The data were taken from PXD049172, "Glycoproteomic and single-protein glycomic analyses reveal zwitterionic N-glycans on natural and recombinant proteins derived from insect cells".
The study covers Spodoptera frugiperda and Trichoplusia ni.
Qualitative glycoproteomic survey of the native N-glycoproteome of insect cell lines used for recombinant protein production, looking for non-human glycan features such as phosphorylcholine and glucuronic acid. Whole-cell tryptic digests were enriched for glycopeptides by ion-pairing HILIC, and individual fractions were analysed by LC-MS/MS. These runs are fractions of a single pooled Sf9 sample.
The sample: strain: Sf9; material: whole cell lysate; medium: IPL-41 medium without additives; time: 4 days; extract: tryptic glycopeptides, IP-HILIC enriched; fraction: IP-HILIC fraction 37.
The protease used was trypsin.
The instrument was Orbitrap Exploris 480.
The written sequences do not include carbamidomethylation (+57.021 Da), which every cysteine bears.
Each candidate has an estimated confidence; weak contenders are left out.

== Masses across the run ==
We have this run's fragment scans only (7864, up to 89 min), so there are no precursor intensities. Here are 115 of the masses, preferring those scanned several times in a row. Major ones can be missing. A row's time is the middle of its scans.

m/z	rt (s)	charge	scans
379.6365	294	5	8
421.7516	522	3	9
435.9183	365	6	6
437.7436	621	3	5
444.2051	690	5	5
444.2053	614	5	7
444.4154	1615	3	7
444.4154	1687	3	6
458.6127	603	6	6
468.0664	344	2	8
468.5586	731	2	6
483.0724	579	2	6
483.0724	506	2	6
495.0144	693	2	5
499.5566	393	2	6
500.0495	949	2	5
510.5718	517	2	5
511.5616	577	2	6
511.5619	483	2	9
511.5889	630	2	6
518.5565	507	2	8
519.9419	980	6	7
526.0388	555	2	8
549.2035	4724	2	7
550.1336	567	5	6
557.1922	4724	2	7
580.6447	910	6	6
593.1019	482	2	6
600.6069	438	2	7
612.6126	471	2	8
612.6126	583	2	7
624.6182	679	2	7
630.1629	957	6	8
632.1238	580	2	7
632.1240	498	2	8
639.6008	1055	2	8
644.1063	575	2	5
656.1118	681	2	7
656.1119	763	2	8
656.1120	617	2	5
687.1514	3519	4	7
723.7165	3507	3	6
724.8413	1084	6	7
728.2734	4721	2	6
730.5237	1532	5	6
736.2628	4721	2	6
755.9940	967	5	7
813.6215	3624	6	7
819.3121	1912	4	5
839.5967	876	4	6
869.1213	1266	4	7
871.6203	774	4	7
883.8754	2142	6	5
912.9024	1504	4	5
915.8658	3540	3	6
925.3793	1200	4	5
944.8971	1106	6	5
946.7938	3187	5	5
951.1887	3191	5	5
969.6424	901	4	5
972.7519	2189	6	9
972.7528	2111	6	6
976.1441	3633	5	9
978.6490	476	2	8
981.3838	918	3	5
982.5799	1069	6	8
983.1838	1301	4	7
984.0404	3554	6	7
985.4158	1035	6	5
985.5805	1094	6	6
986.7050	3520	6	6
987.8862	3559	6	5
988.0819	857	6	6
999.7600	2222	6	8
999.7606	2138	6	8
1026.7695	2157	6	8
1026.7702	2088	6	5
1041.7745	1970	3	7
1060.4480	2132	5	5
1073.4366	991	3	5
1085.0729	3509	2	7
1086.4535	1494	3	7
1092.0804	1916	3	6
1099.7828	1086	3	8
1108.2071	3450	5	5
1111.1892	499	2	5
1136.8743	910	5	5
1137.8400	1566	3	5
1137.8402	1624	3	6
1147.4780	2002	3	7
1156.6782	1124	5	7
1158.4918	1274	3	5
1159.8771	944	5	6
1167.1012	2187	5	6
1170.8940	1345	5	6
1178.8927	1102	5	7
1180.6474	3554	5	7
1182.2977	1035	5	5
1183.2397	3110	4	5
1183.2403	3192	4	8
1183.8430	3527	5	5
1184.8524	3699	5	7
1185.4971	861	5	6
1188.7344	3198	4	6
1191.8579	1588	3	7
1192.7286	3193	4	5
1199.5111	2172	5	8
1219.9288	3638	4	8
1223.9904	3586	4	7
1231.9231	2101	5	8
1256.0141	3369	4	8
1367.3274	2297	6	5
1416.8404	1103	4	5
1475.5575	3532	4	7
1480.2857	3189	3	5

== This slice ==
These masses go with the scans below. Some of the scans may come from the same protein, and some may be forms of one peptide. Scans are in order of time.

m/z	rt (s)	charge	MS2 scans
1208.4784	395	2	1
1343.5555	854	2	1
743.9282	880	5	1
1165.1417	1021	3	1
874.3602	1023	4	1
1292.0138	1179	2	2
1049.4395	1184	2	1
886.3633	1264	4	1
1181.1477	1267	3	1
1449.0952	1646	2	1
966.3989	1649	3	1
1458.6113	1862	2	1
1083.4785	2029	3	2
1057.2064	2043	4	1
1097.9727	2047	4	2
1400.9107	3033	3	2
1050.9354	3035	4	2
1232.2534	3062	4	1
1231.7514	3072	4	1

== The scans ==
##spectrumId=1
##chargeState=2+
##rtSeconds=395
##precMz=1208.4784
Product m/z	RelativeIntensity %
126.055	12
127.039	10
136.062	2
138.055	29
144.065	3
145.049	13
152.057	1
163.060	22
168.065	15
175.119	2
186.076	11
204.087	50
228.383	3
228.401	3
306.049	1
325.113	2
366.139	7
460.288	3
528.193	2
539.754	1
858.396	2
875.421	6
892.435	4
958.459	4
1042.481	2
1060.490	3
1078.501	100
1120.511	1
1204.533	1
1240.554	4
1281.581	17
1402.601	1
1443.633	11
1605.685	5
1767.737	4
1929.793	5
Fragment annotation: 175.119 y1 | 460.288 y4 | 138.055 ox HexNAc fragment | 144.065 ox HexNAc fragment | 168.065 ox HexNAc-2H2O | 186.076 ox HexNAc-H2O | 204.087 ox HexNAc | 366.139 ox HexHexNAc | 528.193 ox Hex2HexNAc | 539.754 Y1++ | 875.421 Y0 | 1078.501 Y1 | 1281.581 Y2 | 1443.633 Y3 | 1605.685 Y4 | 1767.737 Y5
Potential peptides:
1. ADN[+1540.5285]DTALR: good
Protein: Protein sel-1 homolog 1 isoform X1 (LOC118275400, A0A9R0DQZ1)

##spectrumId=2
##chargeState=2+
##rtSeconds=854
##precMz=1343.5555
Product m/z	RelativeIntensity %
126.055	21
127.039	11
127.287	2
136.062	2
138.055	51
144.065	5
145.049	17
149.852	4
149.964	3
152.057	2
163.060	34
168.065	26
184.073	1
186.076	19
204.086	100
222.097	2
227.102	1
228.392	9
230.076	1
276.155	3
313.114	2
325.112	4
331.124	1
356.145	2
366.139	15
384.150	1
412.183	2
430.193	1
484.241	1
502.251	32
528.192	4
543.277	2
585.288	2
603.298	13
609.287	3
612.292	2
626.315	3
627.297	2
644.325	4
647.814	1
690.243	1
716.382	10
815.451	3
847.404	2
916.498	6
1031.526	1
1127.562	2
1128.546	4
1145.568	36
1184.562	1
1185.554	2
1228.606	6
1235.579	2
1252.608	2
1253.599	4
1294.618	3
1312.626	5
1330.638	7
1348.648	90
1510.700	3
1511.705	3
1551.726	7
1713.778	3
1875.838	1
Fragment annotation: 276.155 y2 | 502.251 y4 | 603.298 y5 | 716.382 y6 | 815.451 y7 | 916.498 y8 | 1031.526 y9 | 230.076 b2 | 331.124 b3 | 430.193 b4 | 543.277 b5 | 644.325 b6 | 484.241 y4-H2O | 585.288 y5-H2O | 313.114 b3-H2O | 412.183 b4-H2O | 626.315 b6-H2O | 627.297 b6-NH3 | 138.055 ox HexNAc fragment | 144.065 ox HexNAc fragment | 168.065 ox HexNAc-2H2O | 186.076 ox HexNAc-H2O | 204.086 ox HexNAc | 366.139 ox HexHexNAc | 528.192 ox Hex2HexNAc | 1145.568 Y0 | 1348.648 Y1 | 1551.726 Y2 | 1713.778 Y3 | 1875.838 Y4 | 227.102 int. PE | 356.145 int. PEE
Potential peptides:
1. N[+1540.5285]DTVLTPEEK: good
Protein: BOS complex subunit NCLN (LOC118266296, A0A9R0EWD3)

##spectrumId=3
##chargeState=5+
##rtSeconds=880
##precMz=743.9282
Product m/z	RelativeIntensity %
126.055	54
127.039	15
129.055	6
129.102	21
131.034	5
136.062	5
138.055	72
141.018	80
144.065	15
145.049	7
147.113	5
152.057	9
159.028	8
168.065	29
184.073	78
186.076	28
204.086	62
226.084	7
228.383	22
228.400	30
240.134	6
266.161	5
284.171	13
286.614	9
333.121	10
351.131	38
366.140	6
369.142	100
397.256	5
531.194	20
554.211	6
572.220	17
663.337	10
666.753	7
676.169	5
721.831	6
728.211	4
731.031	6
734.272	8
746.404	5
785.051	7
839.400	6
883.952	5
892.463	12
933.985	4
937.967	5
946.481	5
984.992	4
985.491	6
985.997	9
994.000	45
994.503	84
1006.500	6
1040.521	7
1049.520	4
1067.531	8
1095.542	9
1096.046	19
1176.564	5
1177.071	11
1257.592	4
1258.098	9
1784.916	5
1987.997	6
Fragment annotation: 147.113 y1 | 284.171 y2 | 397.256 y3 | 129.102 y1-H2O | 266.161 y2-H2O | 240.134 b2-H2O | 138.055 ox HexNAc fragment | 144.065 ox HexNAc fragment | 168.065 ox HexNAc-2H2O | 186.076 ox HexNAc-H2O | 204.086 ox HexNAc | 366.140 ox HexHexNAc | 892.463 Y0++ | 994.000 Y1++ | 1095.542 Y2++ | 1176.564 Y3++ | 1257.592 Y4++ | 994.503 Y1++ isotope | 1096.046 Y2++ isotope | 1177.071 Y3++ isotope | 1258.098 Y4++ isotope
Potential peptides:
1. KEDN[+1930.6923]KTSEDNLIIHK as its M+1 isotope: good
Protein: Probable G-protein coupled receptor Mth-like 4 isoform X1 (LOC118272992, A0A9R0DP37)

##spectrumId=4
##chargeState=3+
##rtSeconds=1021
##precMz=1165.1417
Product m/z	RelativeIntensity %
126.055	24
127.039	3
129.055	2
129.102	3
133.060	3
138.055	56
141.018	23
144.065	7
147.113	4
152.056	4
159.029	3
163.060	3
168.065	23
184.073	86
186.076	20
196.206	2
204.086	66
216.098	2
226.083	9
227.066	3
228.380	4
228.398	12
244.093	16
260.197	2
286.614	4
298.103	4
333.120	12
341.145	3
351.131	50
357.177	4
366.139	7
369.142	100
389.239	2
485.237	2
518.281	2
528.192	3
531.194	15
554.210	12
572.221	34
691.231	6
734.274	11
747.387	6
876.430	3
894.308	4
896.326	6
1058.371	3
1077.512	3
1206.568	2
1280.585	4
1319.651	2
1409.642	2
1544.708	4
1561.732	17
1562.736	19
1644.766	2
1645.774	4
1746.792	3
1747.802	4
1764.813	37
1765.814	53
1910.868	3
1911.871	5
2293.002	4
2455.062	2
Fragment annotation: 147.113 y1 | 260.197 y2 | 389.239 y3 | 518.281 y4 | 747.387 y6 | 876.430 y7 | 1077.512 y9 | 244.093 b2 | 357.177 b3 | 485.237 b4 | 129.102 y1-H2O | 226.083 b2-H2O | 227.066 b2-NH3 | 216.098 a2 | 138.055 ox HexNAc fragment | 144.065 ox HexNAc fragment | 168.065 ox HexNAc-2H2O | 186.076 ox HexNAc-H2O | 204.086 ox HexNAc | 366.139 ox HexHexNAc | 528.192 ox Hex2HexNAc | 1561.732 Y0 | 1764.813 Y1 | 1910.868 Y1+Fuc | 1562.736 Y0 isotope | 1765.814 Y1 isotope | 1911.871 Y1+Fuc isotope
Potential peptides:
1. DQLQSN[+1930.6923]ETQEELK as its M+1 isotope: good
Protein: Pulmonary surfactant-associated protein B (LOC118265213, A0A9R0EA71)

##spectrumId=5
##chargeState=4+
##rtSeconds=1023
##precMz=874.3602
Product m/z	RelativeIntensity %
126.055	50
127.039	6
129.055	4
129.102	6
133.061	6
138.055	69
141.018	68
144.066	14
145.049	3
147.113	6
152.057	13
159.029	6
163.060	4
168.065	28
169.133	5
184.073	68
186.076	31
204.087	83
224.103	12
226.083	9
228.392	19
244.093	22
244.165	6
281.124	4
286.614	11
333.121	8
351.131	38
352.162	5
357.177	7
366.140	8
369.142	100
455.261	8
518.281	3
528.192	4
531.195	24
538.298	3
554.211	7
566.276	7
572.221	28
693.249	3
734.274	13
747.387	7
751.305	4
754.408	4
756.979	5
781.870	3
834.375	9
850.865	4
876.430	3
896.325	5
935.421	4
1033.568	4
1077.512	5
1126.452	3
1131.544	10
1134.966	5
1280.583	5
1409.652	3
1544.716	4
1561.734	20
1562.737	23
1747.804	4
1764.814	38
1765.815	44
Fragment annotation: 147.113 y1 | 518.281 y4 | 747.387 y6 | 876.430 y7 | 1077.512 y9 | 244.093 b2 | 357.177 b3 | 129.102 y1-H2O | 226.083 b2-H2O | 138.055 ox HexNAc fragment | 144.066 ox HexNAc fragment | 168.065 ox HexNAc-2H2O | 186.076 ox HexNAc-H2O | 204.087 ox HexNAc | 366.140 ox HexHexNAc | 528.192 ox Hex2HexNAc | 1561.734 Y0 | 1764.814 Y1 | 1562.737 Y0 isotope | 1765.815 Y1 isotope
Potential peptides:
1. DQLQSN[+1930.6923]ETQEELK as its M+2 isotope: good
Protein: Pulmonary surfactant-associated protein B (LOC118265213, A0A9R0EA71)

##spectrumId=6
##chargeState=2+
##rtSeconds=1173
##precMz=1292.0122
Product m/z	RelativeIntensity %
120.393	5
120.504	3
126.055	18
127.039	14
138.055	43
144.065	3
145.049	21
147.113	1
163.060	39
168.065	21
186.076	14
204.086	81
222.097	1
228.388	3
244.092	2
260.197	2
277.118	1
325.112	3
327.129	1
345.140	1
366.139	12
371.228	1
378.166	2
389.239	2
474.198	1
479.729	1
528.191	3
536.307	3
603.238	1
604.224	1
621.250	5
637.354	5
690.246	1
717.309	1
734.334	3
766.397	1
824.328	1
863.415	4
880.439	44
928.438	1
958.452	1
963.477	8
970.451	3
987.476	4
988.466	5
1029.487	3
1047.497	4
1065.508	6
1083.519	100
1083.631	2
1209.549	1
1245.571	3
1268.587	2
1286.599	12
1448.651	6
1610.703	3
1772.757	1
Fragment annotation: 147.113 y1 | 260.197 y2 | 389.239 y3 | 536.307 y4 | 637.354 y5 | 766.397 y6 | 244.092 b2 | 345.140 b3 | 621.250 b5 | 734.334 b6 | 371.228 y3-H2O | 327.129 b3-H2O | 474.198 b4-H2O | 603.238 b5-H2O | 604.224 b5-NH3 | 717.309 b6-NH3 | 138.055 ox HexNAc fragment | 144.065 ox HexNAc fragment | 168.065 ox HexNAc-2H2O | 186.076 ox HexNAc-H2O | 204.086 ox HexNAc | 366.139 ox HexHexNAc | 528.191 ox Hex2HexNAc | 880.439 Y0 | 1083.519 Y1 | 1286.599 Y2 | 1448.651 Y3 | 1610.703 Y4 | 1772.757 Y5 | 277.118 int. FE | 378.166 int. ETF
Potential peptides:
1. N[+1702.5813]ETFEIK: good
Protein: Lysosomal Pro-X carboxypeptidase (SFRICE_005708, A0A2H1VYC1)

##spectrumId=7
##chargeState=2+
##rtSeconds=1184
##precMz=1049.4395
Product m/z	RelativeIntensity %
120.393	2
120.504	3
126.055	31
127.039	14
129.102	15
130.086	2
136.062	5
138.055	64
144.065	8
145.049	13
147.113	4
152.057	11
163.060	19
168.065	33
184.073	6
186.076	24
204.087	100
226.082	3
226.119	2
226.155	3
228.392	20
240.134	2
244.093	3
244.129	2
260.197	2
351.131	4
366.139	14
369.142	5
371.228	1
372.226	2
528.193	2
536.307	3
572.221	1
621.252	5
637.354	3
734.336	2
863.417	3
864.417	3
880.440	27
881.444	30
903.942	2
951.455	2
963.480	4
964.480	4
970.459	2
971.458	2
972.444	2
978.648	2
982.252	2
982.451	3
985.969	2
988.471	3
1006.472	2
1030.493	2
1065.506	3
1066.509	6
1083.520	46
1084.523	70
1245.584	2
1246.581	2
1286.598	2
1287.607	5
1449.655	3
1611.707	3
Fragment annotation: 147.113 y1 | 260.197 y2 | 536.307 y4 | 637.354 y5 | 244.093 b2 | 621.252 b5 | 734.336 b6 | 129.102 y1-H2O | 130.086 y1-NH3 | 371.228 y3-H2O | 226.082 b2-H2O | 138.055 ox HexNAc fragment | 144.065 ox HexNAc fragment | 168.065 ox HexNAc-2H2O | 186.076 ox HexNAc-H2O | 204.087 ox HexNAc | 366.139 ox HexHexNAc | 528.193 ox Hex2HexNAc | 880.440 Y0 | 1083.520 Y1 | 1286.598 Y2 | 881.444 Y0 isotope | 1084.523 Y1 isotope | 1287.607 Y2 isotope
Potential peptides:
1. N[+1216.4229]ETFEIK as its M+1 isotope: good
Protein: Lysosomal Pro-X carboxypeptidase (SFRICE_005708, A0A2H1VYC1)

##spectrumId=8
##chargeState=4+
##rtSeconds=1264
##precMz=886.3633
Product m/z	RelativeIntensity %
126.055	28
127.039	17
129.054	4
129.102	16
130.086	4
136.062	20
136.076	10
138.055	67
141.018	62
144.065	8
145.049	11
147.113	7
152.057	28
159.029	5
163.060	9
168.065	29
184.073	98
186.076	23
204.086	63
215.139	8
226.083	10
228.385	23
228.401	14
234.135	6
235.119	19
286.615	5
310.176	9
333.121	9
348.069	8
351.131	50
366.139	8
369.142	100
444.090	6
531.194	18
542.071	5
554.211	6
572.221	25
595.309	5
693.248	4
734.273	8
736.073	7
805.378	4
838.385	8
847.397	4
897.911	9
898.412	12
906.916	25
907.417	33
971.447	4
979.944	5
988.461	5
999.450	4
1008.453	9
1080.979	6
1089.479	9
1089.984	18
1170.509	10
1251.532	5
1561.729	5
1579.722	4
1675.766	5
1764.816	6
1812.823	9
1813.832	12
Fragment annotation: 147.113 y1 | 310.176 y2 | 595.309 y5 | 988.461 y8 | 235.119 b2 | 129.102 y1-H2O | 130.086 y1-NH3 | 138.055 ox HexNAc fragment | 144.065 ox HexNAc fragment | 168.065 ox HexNAc-2H2O | 186.076 ox HexNAc-H2O | 204.086 ox HexNAc | 366.139 ox HexHexNAc | 805.378 Y0++ | 906.916 Y1++ | 979.944 Y1+Fuc++ | 1008.453 Y2++ | 1089.479 Y3++ | 1170.509 Y4++ | 1251.532 Y5++ | 1812.823 Y1 | 136.076 immonium Y | 907.417 Y1++ isotope | 1089.984 Y3++ isotope | 1813.832 Y1 isotope
Potential peptides:
1. HPN[+1930.6923]SSVTYEGVEYK as its M+2 isotope: good
Protein: G-protein coupled receptor Mth2 isoform X1 (LOC118269177, A0A9R0EKE3)

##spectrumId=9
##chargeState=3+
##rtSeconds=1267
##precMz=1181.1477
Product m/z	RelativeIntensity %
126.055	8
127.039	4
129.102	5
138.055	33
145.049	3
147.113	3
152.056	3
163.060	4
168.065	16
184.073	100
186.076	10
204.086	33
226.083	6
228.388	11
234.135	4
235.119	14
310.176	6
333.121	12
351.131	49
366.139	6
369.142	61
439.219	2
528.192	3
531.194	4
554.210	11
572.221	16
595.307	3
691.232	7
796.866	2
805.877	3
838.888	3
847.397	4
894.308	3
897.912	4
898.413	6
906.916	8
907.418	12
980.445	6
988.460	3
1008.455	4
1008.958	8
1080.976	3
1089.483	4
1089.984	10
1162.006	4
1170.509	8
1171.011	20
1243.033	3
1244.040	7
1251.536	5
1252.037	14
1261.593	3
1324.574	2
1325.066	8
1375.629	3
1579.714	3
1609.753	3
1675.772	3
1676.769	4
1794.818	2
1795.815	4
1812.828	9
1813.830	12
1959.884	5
Fragment annotation: 147.113 y1 | 310.176 y2 | 439.219 y3 | 595.307 y5 | 988.460 y8 | 1261.593 y11 | 1375.629 y12 | 235.119 b2 | 129.102 y1-H2O | 138.055 ox HexNAc fragment | 168.065 ox HexNAc-2H2O | 186.076 ox HexNAc-H2O | 204.086 ox HexNAc | 366.139 ox HexHexNAc | 528.192 ox Hex2HexNAc | 906.916 Y1++ | 1008.455 Y2++ | 1089.483 Y3++ | 1170.509 Y4++ | 1251.536 Y5++ | 1609.753 Y0 | 1812.828 Y1 | 907.418 Y1++ isotope | 1008.958 Y2++ isotope | 1089.984 Y3++ isotope | 1171.011 Y4++ isotope | 1252.037 Y5++ isotope | 1813.830 Y1 isotope
Potential peptides:
1. HPN[+1930.6923]SSVTYEGVEYK as its M+1 isotope: good
Protein: G-protein coupled receptor Mth2 isoform X1 (LOC118269177, A0A9R0EKE3)

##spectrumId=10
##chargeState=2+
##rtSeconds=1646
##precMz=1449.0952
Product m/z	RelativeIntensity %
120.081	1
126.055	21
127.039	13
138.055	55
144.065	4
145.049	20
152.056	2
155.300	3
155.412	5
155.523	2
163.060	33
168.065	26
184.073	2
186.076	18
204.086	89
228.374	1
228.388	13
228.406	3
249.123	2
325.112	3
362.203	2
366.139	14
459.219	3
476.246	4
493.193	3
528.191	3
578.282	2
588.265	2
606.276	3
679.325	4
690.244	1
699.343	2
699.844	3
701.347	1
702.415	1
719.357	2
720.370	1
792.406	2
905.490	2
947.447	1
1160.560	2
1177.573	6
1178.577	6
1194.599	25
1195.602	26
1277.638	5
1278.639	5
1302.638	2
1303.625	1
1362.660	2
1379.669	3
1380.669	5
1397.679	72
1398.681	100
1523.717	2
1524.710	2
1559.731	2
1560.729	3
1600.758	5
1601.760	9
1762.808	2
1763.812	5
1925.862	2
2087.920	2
Fragment annotation: 362.203 y3 | 476.246 y4 | 702.415 y6 | 249.123 b2 | 493.193 b4 | 606.276 b5 | 719.357 b6 | 947.447 b8 | 459.219 y4-NH3 | 588.265 b5-H2O | 701.347 b6-H2O | 578.282 a5 | 138.055 ox HexNAc fragment | 144.065 ox HexNAc fragment | 168.065 ox HexNAc-2H2O | 186.076 ox HexNAc-H2O | 204.086 ox HexNAc | 366.139 ox HexHexNAc | 528.191 ox Hex2HexNAc | 699.343 Y1++ | 1194.599 Y0 | 1397.679 Y1 | 1600.758 Y2 | 1762.808 Y3 | 120.081 immonium F | 699.844 Y1++ isotope | 1195.602 Y0 isotope | 1398.681 Y1 isotope | 1601.760 Y2 isotope
Potential peptides:
1. FTEDLIN[+1702.5813]NTK: good
Protein: SFRICE_018658 (SFRICE_018658, A0A2H1WDY9)

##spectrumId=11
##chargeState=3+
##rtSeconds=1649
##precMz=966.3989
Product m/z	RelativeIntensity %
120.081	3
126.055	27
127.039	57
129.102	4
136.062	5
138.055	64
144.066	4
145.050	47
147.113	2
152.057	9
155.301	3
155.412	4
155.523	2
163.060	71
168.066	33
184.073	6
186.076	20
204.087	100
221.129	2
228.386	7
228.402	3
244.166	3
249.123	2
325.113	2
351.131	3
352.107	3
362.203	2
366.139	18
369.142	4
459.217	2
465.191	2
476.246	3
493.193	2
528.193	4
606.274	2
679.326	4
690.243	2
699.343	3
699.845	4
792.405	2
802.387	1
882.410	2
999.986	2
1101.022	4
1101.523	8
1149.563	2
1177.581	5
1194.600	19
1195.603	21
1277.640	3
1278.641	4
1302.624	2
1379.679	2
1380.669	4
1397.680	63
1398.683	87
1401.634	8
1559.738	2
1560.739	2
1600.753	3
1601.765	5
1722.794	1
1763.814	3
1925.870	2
Fragment annotation: 147.113 y1 | 362.203 y3 | 476.246 y4 | 249.123 b2 | 493.193 b4 | 606.274 b5 | 129.102 y1-H2O | 459.217 y4-NH3 | 221.129 a2 | 138.055 ox HexNAc fragment | 144.066 ox HexNAc fragment | 168.066 ox HexNAc-2H2O | 186.076 ox HexNAc-H2O | 204.087 ox HexNAc | 366.139 ox HexHexNAc | 528.193 ox Hex2HexNAc | 699.343 Y1++ | 1194.600 Y0 | 1397.680 Y1 | 1600.753 Y2 | 120.081 immonium F | 699.845 Y1++ isotope | 1195.603 Y0 isotope | 1398.683 Y1 isotope | 1601.765 Y2 isotope
Potential peptides:
1. FTEDLIN[+1702.5813]NTK: good
Protein: SFRICE_018658 (SFRICE_018658, A0A2H1WDY9)

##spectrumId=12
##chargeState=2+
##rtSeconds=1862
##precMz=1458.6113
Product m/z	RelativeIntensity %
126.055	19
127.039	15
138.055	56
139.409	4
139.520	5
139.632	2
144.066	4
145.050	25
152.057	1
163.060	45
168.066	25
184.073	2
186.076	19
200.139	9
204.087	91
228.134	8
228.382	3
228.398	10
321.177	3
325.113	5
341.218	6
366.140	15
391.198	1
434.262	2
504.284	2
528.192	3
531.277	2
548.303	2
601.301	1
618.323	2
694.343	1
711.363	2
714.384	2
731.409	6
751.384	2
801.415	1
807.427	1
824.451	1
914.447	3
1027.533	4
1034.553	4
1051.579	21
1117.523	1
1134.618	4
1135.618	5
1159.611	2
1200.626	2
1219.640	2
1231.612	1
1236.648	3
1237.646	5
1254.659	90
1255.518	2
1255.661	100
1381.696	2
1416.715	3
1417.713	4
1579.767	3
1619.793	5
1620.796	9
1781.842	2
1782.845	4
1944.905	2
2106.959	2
Fragment annotation: 321.177 y3 | 434.262 y4 | 548.303 y5 | 711.363 y6 | 824.451 y7 | 228.134 b2 | 341.218 b3 | 504.284 b4 | 618.323 b5 | 731.409 b6 | 531.277 y5-NH3 | 694.343 y6-NH3 | 807.427 y7-NH3 | 601.301 b5-NH3 | 714.384 b6-NH3 | 801.415 b7-NH3 | 200.139 a2 | 138.055 ox HexNAc fragment | 144.066 ox HexNAc fragment | 168.066 ox HexNAc-2H2O | 186.076 ox HexNAc-H2O | 204.087 ox HexNAc | 366.140 ox HexHexNAc | 528.192 ox Hex2HexNAc | 1051.579 Y0 | 1254.659 Y1 | 1619.793 Y3 | 1781.842 Y4 | 391.198 int. LYN | 1255.661 Y1 isotope | 1620.796 Y3 isotope | 1782.845 Y4 isotope
Potential peptides:
1. NILYN[+1864.6342]ISSK: good
Protein: SFRICE_018658 (SFRICE_018658, A0A2H1WDY9)

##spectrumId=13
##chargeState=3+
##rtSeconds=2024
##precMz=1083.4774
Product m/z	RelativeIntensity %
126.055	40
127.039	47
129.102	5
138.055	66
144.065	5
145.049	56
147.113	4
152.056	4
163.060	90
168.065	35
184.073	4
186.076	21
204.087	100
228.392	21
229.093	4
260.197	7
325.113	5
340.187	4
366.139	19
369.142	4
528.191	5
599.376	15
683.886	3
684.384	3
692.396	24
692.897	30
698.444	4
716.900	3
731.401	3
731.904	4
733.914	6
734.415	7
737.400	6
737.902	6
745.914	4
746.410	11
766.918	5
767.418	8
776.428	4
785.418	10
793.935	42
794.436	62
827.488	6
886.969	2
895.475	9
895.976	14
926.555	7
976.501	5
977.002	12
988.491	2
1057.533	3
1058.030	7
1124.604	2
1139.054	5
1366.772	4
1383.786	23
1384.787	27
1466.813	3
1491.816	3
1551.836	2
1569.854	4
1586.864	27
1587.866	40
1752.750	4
Fragment annotation: 147.113 y1 | 260.197 y2 | 599.376 y5 | 698.444 y6 | 827.488 y7 | 926.555 y8 | 229.093 b2 | 785.418 b7 | 1124.604 b10 | 129.102 y1-H2O | 138.055 ox HexNAc fragment | 144.065 ox HexNAc fragment | 168.065 ox HexNAc-2H2O | 186.076 ox HexNAc-H2O | 204.087 ox HexNAc | 366.139 ox HexHexNAc | 528.191 ox Hex2HexNAc | 692.396 Y0++ | 793.935 Y1++ | 895.475 Y2++ | 976.501 Y3++ | 1057.533 Y4++ | 1383.786 Y0 | 1586.864 Y1 | 340.187 int. PLE | 692.897 Y0++ isotope | 794.436 Y1++ isotope | 895.976 Y2++ isotope | 1058.030 Y4++ isotope | 1384.787 Y0 isotope | 1587.866 Y1 isotope
Potential peptides:
1. N[+1864.6342]NTKVEVPLELK: good
Protein: Prostatic acid phosphatase-like (LOC118262814, A0A2H1WH73)

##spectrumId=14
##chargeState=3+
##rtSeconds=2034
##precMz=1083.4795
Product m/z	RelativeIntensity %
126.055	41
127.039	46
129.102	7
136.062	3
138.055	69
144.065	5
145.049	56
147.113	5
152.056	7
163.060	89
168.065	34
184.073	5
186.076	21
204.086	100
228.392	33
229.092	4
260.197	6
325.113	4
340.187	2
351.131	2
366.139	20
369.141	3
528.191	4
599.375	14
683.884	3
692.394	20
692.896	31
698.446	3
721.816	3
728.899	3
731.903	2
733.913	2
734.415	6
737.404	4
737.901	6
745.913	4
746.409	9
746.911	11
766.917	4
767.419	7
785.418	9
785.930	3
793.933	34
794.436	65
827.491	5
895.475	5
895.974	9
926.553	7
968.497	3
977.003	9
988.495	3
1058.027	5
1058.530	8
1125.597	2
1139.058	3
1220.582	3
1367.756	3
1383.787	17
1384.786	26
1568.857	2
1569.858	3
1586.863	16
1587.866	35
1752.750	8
Fragment annotation: 147.113 y1 | 260.197 y2 | 599.375 y5 | 698.446 y6 | 827.491 y7 | 926.553 y8 | 229.092 b2 | 785.418 b7 | 129.102 y1-H2O | 138.055 ox HexNAc fragment | 144.065 ox HexNAc fragment | 168.065 ox HexNAc-2H2O | 186.076 ox HexNAc-H2O | 204.086 ox HexNAc | 366.139 ox HexHexNAc | 528.191 ox Hex2HexNAc | 692.394 Y0++ | 793.933 Y1++ | 895.475 Y2++ | 1383.787 Y0 | 1586.863 Y1 | 340.187 int. PLE | 692.896 Y0++ isotope | 794.436 Y1++ isotope | 895.974 Y2++ isotope | 1384.786 Y0 isotope
Potential peptides:
1. N[+1864.6342]NTKVEVPLELK: good
Protein: Prostatic acid phosphatase-like (LOC118262814, A0A2H1WH73)

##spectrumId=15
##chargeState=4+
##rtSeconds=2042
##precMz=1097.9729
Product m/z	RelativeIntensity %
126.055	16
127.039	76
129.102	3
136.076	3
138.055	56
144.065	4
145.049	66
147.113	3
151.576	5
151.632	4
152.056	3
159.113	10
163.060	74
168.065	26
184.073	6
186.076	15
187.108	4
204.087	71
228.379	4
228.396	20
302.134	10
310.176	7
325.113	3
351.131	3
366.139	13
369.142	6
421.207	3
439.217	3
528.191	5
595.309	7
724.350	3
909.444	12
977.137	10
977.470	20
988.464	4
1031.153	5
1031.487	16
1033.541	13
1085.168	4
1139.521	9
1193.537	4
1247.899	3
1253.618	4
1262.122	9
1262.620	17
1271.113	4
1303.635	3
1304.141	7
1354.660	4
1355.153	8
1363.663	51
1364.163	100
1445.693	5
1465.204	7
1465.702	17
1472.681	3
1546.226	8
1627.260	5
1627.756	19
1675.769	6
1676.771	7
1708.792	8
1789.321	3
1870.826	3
Fragment annotation: 147.113 y1 | 310.176 y2 | 439.217 y3 | 595.309 y5 | 724.350 y6 | 988.464 y8 | 1472.681 y13 | 187.108 b2 | 302.134 b3 | 129.102 y1-H2O | 421.207 y3-H2O | 1033.541 b10-H2O | 159.113 a2 | 138.055 ox HexNAc fragment | 144.065 ox HexNAc fragment | 168.065 ox HexNAc-2H2O | 186.076 ox HexNAc-H2O | 204.087 ox HexNAc | 366.139 ox HexHexNAc | 528.191 ox Hex2HexNAc | 909.444 Y1+++ | 977.137 Y2+++ | 1031.153 Y3+++ | 1085.168 Y4+++ | 1262.122 Y0++ | 1363.663 Y1++ | 1465.204 Y2++ | 1546.226 Y3++ | 1627.260 Y4++ | 136.076 immonium Y | 977.470 Y2+++ isotope | 1031.487 Y3+++ isotope | 1262.620 Y0++ isotope | 1364.163 Y1++ isotope | 1465.702 Y2++ isotope | 1627.756 Y4++ isotope
Potential peptides:
1. SVDITNGVKHPN[+1864.6342]SSVTYEGVEYK as its M+1 isotope: good
Protein: G-protein coupled receptor Mth2 isoform X1 (LOC118269177, A0A9R0EKE3)

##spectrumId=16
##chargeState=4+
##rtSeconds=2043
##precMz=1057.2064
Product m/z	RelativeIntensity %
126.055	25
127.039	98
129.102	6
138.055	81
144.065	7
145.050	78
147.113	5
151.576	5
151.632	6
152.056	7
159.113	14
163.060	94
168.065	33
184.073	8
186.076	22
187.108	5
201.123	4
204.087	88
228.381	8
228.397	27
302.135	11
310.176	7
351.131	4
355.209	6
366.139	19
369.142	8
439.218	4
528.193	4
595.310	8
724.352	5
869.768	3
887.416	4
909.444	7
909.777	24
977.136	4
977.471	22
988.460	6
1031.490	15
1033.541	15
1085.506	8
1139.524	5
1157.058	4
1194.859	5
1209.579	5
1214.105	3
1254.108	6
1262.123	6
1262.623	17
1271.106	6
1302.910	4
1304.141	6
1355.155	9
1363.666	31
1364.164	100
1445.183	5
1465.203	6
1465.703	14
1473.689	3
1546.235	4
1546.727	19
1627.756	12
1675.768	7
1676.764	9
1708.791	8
Fragment annotation: 147.113 y1 | 310.176 y2 | 439.218 y3 | 595.310 y5 | 724.352 y6 | 887.416 y7 | 988.460 y8 | 187.108 b2 | 302.135 b3 | 129.102 y1-H2O | 1033.541 b10-H2O | 159.113 a2 | 138.055 ox HexNAc fragment | 144.065 ox HexNAc fragment | 168.065 ox HexNAc-2H2O | 186.076 ox HexNAc-H2O | 204.087 ox HexNAc | 366.139 ox HexHexNAc | 528.193 ox Hex2HexNAc | 909.444 Y1+++ | 977.136 Y2+++ | 1262.123 Y0++ | 1363.666 Y1++ | 1465.203 Y2++ | 1546.235 Y3++ | 1262.623 Y0++ isotope | 1465.703 Y2++ isotope
Potential peptides:
1. SVDITNGVKHPN[+1702.5813]SSVTYEGVEYK: good
Protein: G-protein coupled receptor Mth2 isoform X1 (LOC118269177, A0A9R0EKE3)

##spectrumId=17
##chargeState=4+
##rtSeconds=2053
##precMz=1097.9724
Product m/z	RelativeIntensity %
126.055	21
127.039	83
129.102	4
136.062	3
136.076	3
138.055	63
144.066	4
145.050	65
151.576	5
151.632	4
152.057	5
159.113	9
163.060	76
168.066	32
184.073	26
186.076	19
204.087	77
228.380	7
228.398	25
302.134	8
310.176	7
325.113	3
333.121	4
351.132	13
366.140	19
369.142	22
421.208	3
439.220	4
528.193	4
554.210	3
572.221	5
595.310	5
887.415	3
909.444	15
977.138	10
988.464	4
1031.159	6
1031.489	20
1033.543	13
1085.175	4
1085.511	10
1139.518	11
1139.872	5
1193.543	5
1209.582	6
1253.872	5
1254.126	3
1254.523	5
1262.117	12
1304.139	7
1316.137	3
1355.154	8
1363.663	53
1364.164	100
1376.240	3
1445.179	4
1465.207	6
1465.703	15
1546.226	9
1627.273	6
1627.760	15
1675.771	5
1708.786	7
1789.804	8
Fragment annotation: 310.176 y2 | 439.220 y3 | 595.310 y5 | 887.415 y7 | 988.464 y8 | 302.134 b3 | 129.102 y1-H2O | 421.208 y3-H2O | 1033.543 b10-H2O | 159.113 a2 | 138.055 ox HexNAc fragment | 144.066 ox HexNAc fragment | 168.066 ox HexNAc-2H2O | 186.076 ox HexNAc-H2O | 204.087 ox HexNAc | 366.140 ox HexHexNAc | 528.193 ox Hex2HexNAc | 909.444 Y1+++ | 977.138 Y2+++ | 1031.159 Y3+++ | 1085.175 Y4+++ | 1262.117 Y0++ | 1363.663 Y1++ | 1465.207 Y2++ | 1546.226 Y3++ | 136.076 immonium Y | 1031.489 Y3+++ isotope | 1085.511 Y4+++ isotope | 1364.164 Y1++ isotope | 1465.703 Y2++ isotope
Potential peptides:
1. SVDITNGVKHPN[+1864.6342]SSVTYEGVEYK as its M+1 isotope: good
Protein: G-protein coupled receptor Mth2 isoform X1 (LOC118269177, A0A9R0EKE3)

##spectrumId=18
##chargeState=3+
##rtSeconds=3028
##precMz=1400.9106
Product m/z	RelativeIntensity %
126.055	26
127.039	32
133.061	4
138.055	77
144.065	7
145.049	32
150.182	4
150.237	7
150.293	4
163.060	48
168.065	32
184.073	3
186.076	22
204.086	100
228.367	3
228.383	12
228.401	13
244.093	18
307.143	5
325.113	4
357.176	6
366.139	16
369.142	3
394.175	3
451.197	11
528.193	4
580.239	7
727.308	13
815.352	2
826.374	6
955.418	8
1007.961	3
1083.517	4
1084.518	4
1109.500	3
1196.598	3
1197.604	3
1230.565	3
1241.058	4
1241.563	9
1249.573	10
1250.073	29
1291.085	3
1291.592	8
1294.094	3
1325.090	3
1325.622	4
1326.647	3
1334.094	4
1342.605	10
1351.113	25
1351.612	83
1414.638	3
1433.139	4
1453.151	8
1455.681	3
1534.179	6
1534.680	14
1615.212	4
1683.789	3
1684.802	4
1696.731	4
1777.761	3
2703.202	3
Fragment annotation: 307.143 y2 | 394.175 y3 | 451.197 y4 | 580.239 y5 | 727.308 y6 | 826.374 y7 | 955.418 y8 | 1083.517 y9 | 1196.598 y10 | 1683.789 y14 | 244.093 b2 | 357.176 b3 | 815.352 b7 | 138.055 ox HexNAc fragment | 144.065 ox HexNAc fragment | 168.065 ox HexNAc-2H2O | 186.076 ox HexNAc-H2O | 204.086 ox HexNAc | 366.139 ox HexHexNAc | 528.193 ox Hex2HexNAc | 1249.573 Y0++ | 1351.113 Y1++ | 1084.518 y9 isotope | 1197.604 y10 isotope | 1250.073 Y0++ isotope | 1684.802 y14 isotope
Potential peptides:
1. DQLQSN[+1702.5813]ETQEELKEVFEGSCK: good
Protein: Pulmonary surfactant-associated protein B (LOC118265213, A0A9R0EA71)

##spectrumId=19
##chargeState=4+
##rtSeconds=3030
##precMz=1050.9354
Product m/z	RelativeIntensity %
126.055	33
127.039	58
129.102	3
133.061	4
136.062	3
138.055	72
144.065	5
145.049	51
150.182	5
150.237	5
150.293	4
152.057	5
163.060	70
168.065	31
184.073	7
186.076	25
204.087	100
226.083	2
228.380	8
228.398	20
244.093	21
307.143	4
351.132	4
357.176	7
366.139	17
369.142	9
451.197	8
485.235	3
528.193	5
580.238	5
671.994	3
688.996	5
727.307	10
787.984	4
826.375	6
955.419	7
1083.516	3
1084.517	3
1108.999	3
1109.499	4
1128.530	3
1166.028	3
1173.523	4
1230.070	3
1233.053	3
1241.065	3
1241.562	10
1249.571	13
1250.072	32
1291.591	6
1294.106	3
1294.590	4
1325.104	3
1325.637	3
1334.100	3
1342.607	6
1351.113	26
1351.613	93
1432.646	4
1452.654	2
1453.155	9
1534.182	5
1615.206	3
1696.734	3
Fragment annotation: 307.143 y2 | 451.197 y4 | 580.238 y5 | 727.307 y6 | 826.375 y7 | 955.419 y8 | 1083.516 y9 | 1325.637 y11 | 244.093 b2 | 357.176 b3 | 485.235 b4 | 129.102 y1-H2O | 226.083 b2-H2O | 138.055 ox HexNAc fragment | 144.065 ox HexNAc fragment | 168.065 ox HexNAc-2H2O | 186.076 ox HexNAc-H2O | 204.087 ox HexNAc | 366.139 ox HexHexNAc | 528.193 ox Hex2HexNAc | 1249.571 Y0++ | 1351.113 Y1++ | 1452.654 Y2++ | 1084.517 y9 isotope | 1250.072 Y0++ isotope
Potential peptides:
1. DQLQSN[+1702.5813]ETQEELKEVFEGSCK: good
Protein: Pulmonary surfactant-associated protein B (LOC118265213, A0A9R0EA71)

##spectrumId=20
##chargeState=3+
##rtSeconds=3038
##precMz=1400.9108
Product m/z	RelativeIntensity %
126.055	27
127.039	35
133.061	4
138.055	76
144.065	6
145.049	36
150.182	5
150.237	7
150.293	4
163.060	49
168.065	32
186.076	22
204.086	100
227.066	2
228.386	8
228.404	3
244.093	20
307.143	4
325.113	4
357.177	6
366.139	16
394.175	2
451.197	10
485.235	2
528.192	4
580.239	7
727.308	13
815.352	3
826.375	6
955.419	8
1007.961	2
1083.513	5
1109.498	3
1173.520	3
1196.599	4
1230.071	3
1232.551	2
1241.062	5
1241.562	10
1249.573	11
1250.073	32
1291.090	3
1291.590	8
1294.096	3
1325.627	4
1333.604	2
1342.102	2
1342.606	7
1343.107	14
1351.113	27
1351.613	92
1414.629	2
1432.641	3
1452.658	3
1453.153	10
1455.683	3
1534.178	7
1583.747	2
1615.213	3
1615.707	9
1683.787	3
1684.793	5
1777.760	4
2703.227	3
Fragment annotation: 307.143 y2 | 394.175 y3 | 451.197 y4 | 580.239 y5 | 727.308 y6 | 826.375 y7 | 955.419 y8 | 1083.513 y9 | 1196.599 y10 | 1683.787 y14 | 244.093 b2 | 357.177 b3 | 485.235 b4 | 815.352 b7 | 227.066 b2-NH3 | 138.055 ox HexNAc fragment | 144.065 ox HexNAc fragment | 168.065 ox HexNAc-2H2O | 186.076 ox HexNAc-H2O | 204.086 ox HexNAc | 366.139 ox HexHexNAc | 528.192 ox Hex2HexNAc | 1249.573 Y0++ | 1351.113 Y1++ | 1452.658 Y2++ | 1684.793 y14 isotope
Potential peptides:
1. DQLQSN[+1702.5813]ETQEELKEVFEGSCK: good
Protein: Pulmonary surfactant-associated protein B (LOC118265213, A0A9R0EA71)

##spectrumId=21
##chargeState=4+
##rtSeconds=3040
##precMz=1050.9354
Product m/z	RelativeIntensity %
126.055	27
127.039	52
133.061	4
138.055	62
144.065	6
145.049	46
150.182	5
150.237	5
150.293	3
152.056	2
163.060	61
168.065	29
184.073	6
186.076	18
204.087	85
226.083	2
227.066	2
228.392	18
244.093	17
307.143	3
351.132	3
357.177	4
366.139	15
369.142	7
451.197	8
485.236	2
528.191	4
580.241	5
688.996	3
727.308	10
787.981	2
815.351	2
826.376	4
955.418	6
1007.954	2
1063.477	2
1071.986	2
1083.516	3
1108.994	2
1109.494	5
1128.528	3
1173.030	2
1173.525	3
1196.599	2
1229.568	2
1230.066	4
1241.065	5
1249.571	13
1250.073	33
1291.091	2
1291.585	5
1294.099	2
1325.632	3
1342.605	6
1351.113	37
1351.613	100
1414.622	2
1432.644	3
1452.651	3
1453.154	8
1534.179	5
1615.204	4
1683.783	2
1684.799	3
Fragment annotation: 307.143 y2 | 451.197 y4 | 580.241 y5 | 727.308 y6 | 826.376 y7 | 955.418 y8 | 1083.516 y9 | 1196.599 y10 | 1325.632 y11 | 1683.783 y14 | 244.093 b2 | 357.177 b3 | 485.236 b4 | 815.351 b7 | 226.083 b2-H2O | 227.066 b2-NH3 | 138.055 ox HexNAc fragment | 144.065 ox HexNAc fragment | 168.065 ox HexNAc-2H2O | 186.076 ox HexNAc-H2O | 204.087 ox HexNAc | 366.139 ox HexHexNAc | 528.191 ox Hex2HexNAc | 1249.571 Y0++ | 1351.113 Y1++ | 1452.651 Y2++ | 1250.073 Y0++ isotope | 1351.613 Y1++ isotope | 1453.154 Y2++ isotope | 1684.799 y14 isotope
Potential peptides:
1. DQLQSN[+1702.5813]ETQEELKEVFEGSCK: good
Protein: Pulmonary surfactant-associated protein B (LOC118265213, A0A9R0EA71)

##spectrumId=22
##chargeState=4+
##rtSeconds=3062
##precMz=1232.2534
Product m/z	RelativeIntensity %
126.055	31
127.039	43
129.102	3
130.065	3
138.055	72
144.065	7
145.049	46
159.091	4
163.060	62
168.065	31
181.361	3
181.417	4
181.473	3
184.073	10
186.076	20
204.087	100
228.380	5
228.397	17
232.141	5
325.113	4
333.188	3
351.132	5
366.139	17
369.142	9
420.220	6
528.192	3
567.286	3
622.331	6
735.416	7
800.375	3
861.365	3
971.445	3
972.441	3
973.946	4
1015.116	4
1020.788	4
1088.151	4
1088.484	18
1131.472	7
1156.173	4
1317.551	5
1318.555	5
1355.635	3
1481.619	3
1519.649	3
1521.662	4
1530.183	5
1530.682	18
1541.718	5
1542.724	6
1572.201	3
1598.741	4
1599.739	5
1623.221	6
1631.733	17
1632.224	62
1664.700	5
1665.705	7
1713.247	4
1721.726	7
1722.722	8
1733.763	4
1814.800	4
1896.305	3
Fragment annotation: 232.141 y2 | 333.188 y3 | 420.220 y4 | 567.286 y5 | 622.331 b5 | 735.416 b6 | 1355.635 b12 | 1541.718 b13 | 1598.741 b14 | 138.055 ox HexNAc fragment | 144.065 ox HexNAc fragment | 168.065 ox HexNAc-2H2O | 186.076 ox HexNAc-H2O | 204.087 ox HexNAc | 366.139 ox HexHexNAc | 528.192 ox Hex2HexNAc | 1088.151 Y1+++ | 1530.183 Y0++ | 1631.733 Y1++ | 159.091 immonium W | 1088.484 Y1+++ isotope | 1530.682 Y0++ isotope | 1542.724 b13 isotope | 1599.739 b14 isotope | 1632.224 Y1++ isotope
Potential peptides:
1. NKEHLLGSSQCTWGPSYWCSN[+1864.6342]FSTGR as its M+2 isotope: good
Protein: Pulmonary surfactant-associated protein B (LOC118265213, A0A9R0EA71)

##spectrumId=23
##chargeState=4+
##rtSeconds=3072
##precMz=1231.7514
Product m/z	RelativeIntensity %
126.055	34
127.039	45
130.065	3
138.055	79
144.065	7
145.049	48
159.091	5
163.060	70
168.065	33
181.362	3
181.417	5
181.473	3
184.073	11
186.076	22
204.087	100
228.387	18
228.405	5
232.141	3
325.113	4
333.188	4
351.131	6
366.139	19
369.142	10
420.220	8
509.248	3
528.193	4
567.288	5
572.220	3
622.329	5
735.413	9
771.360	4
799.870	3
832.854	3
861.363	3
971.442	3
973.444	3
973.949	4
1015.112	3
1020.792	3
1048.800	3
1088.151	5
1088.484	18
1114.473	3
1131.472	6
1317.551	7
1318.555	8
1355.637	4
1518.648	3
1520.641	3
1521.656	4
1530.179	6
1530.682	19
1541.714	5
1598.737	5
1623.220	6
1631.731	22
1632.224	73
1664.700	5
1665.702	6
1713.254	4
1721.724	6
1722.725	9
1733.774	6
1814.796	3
Fragment annotation: 232.141 y2 | 333.188 y3 | 420.220 y4 | 567.288 y5 | 1114.473 y9 | 1518.648 y13 | 509.248 b4 | 622.329 b5 | 735.413 b6 | 1355.637 b12 | 1541.714 b13 | 771.360 b13++ | 1598.737 b14 | 799.870 b14++ | 973.444 b17++ | 138.055 ox HexNAc fragment | 144.065 ox HexNAc fragment | 168.065 ox HexNAc-2H2O | 186.076 ox HexNAc-H2O | 204.087 ox HexNAc | 366.139 ox HexHexNAc | 528.193 ox Hex2HexNAc | 1088.151 Y1+++ | 1530.179 Y0++ | 1631.731 Y1++ | 159.091 immonium W | 973.949 b17++ isotope | 1530.682 Y0++ isotope | 1632.224 Y1++ isotope
Potential peptides:
1. NKEHLLGSSQCTWGPSYWCSN[+1864.6342]FSTGR: good
Protein: Pulmonary surfactant-associated protein B (LOC118265213, A0A9R0EA71)

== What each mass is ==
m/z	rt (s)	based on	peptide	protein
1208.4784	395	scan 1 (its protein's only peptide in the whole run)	ADN[+1540.5285]DTALR	Protein sel-1 homolog 1 isoform X1 (A0A9R0DQZ1) (rests on one peptide)
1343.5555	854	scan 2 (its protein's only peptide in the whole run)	N[+1540.5285]DTVLTPEEK	BOS complex subunit NCLN (A0A9R0EWD3) (rests on one peptide)
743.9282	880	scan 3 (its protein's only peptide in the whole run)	KEDN[+1930.6923]KTSEDNLIIHK as its M+1 isotope	Probable G-protein coupled receptor Mth-like 4 isoform X1 (A0A9R0DP37) (rests on one peptide)
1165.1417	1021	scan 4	DQLQSN[+1930.6923]ETQEELK as its M+1 isotope	Pulmonary surfactant-associated protein B (A0A9R0EA71)
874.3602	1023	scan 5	DQLQSN[+1930.6923]ETQEELK as its M+2 isotope	Pulmonary surfactant-associated protein B (A0A9R0EA71)
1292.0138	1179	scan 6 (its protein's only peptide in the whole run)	N[+1702.5813]ETFEIK	Lysosomal Pro-X carboxypeptidase (A0A2H1VYC1) (rests on one peptide)
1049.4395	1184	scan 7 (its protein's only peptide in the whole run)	N[+1216.4229]ETFEIK as its M+1 isotope	Lysosomal Pro-X carboxypeptidase (A0A2H1VYC1) (rests on one peptide)
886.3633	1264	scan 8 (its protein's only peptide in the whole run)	HPN[+1930.6923]SSVTYEGVEYK as its M+2 isotope	G-protein coupled receptor Mth2 isoform X1 (A0A9R0EKE3) (rests on one peptide)
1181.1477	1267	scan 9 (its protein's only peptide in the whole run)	HPN[+1930.6923]SSVTYEGVEYK as its M+1 isotope	G-protein coupled receptor Mth2 isoform X1 (A0A9R0EKE3) (rests on one peptide)
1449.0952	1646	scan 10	FTEDLIN[+1702.5813]NTK	SFRICE_018658 (A0A2H1WDY9)
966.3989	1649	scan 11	FTEDLIN[+1702.5813]NTK	SFRICE_018658 (A0A2H1WDY9)
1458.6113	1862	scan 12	NILYN[+1864.6342]ISSK	SFRICE_018658 (A0A2H1WDY9)
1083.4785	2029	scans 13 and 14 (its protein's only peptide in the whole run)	N[+1864.6342]NTKVEVPLELK	Prostatic acid phosphatase-like (A0A2H1WH73) (rests on one peptide)
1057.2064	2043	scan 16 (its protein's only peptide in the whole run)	SVDITNGVKHPN[+1702.5813]SSVTYEGVEYK	G-protein coupled receptor Mth2 isoform X1 (A0A9R0EKE3) (rests on one peptide)
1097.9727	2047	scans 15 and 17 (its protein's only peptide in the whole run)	SVDITNGVKHPN[+1864.6342]SSVTYEGVEYK as its M+1 isotope	G-protein coupled receptor Mth2 isoform X1 (A0A9R0EKE3) (rests on one peptide)
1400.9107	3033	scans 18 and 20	DQLQSN[+1702.5813]ETQEELKEVFEGSCK	Pulmonary surfactant-associated protein B (A0A9R0EA71)
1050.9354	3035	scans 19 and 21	DQLQSN[+1702.5813]ETQEELKEVFEGSCK	Pulmonary surfactant-associated protein B (A0A9R0EA71)
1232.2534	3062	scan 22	NKEHLLGSSQCTWGPSYWCSN[+1864.6342]FSTGR as its M+2 isotope	Pulmonary surfactant-associated protein B (A0A9R0EA71)
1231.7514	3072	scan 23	NKEHLLGSSQCTWGPSYWCSN[+1864.6342]FSTGR	Pulmonary surfactant-associated protein B (A0A9R0EA71)

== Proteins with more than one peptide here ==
- Scans 4, 5, 18, 19, 20, 21, 22 and 23: 3 peptides of Pulmonary surfactant-associated protein B (LOC118265213, A0A9R0EA71). These scans cover residues 166-191 and 229-249 of its 978 residues.
- Scans 8, 9, 15, 16 and 17: 2 peptides of G-protein coupled receptor Mth2 isoform X1 (LOC118269177, A0A9R0EKE3). These scans cover residues 27-49 of its 559 residues.
- Scans 10, 11 and 12: 2 peptides of SFRICE_018658 (SFRICE_018658, A0A2H1WDY9). These scans cover residues 1457-1466 and 1708-1716 of its 1906 residues.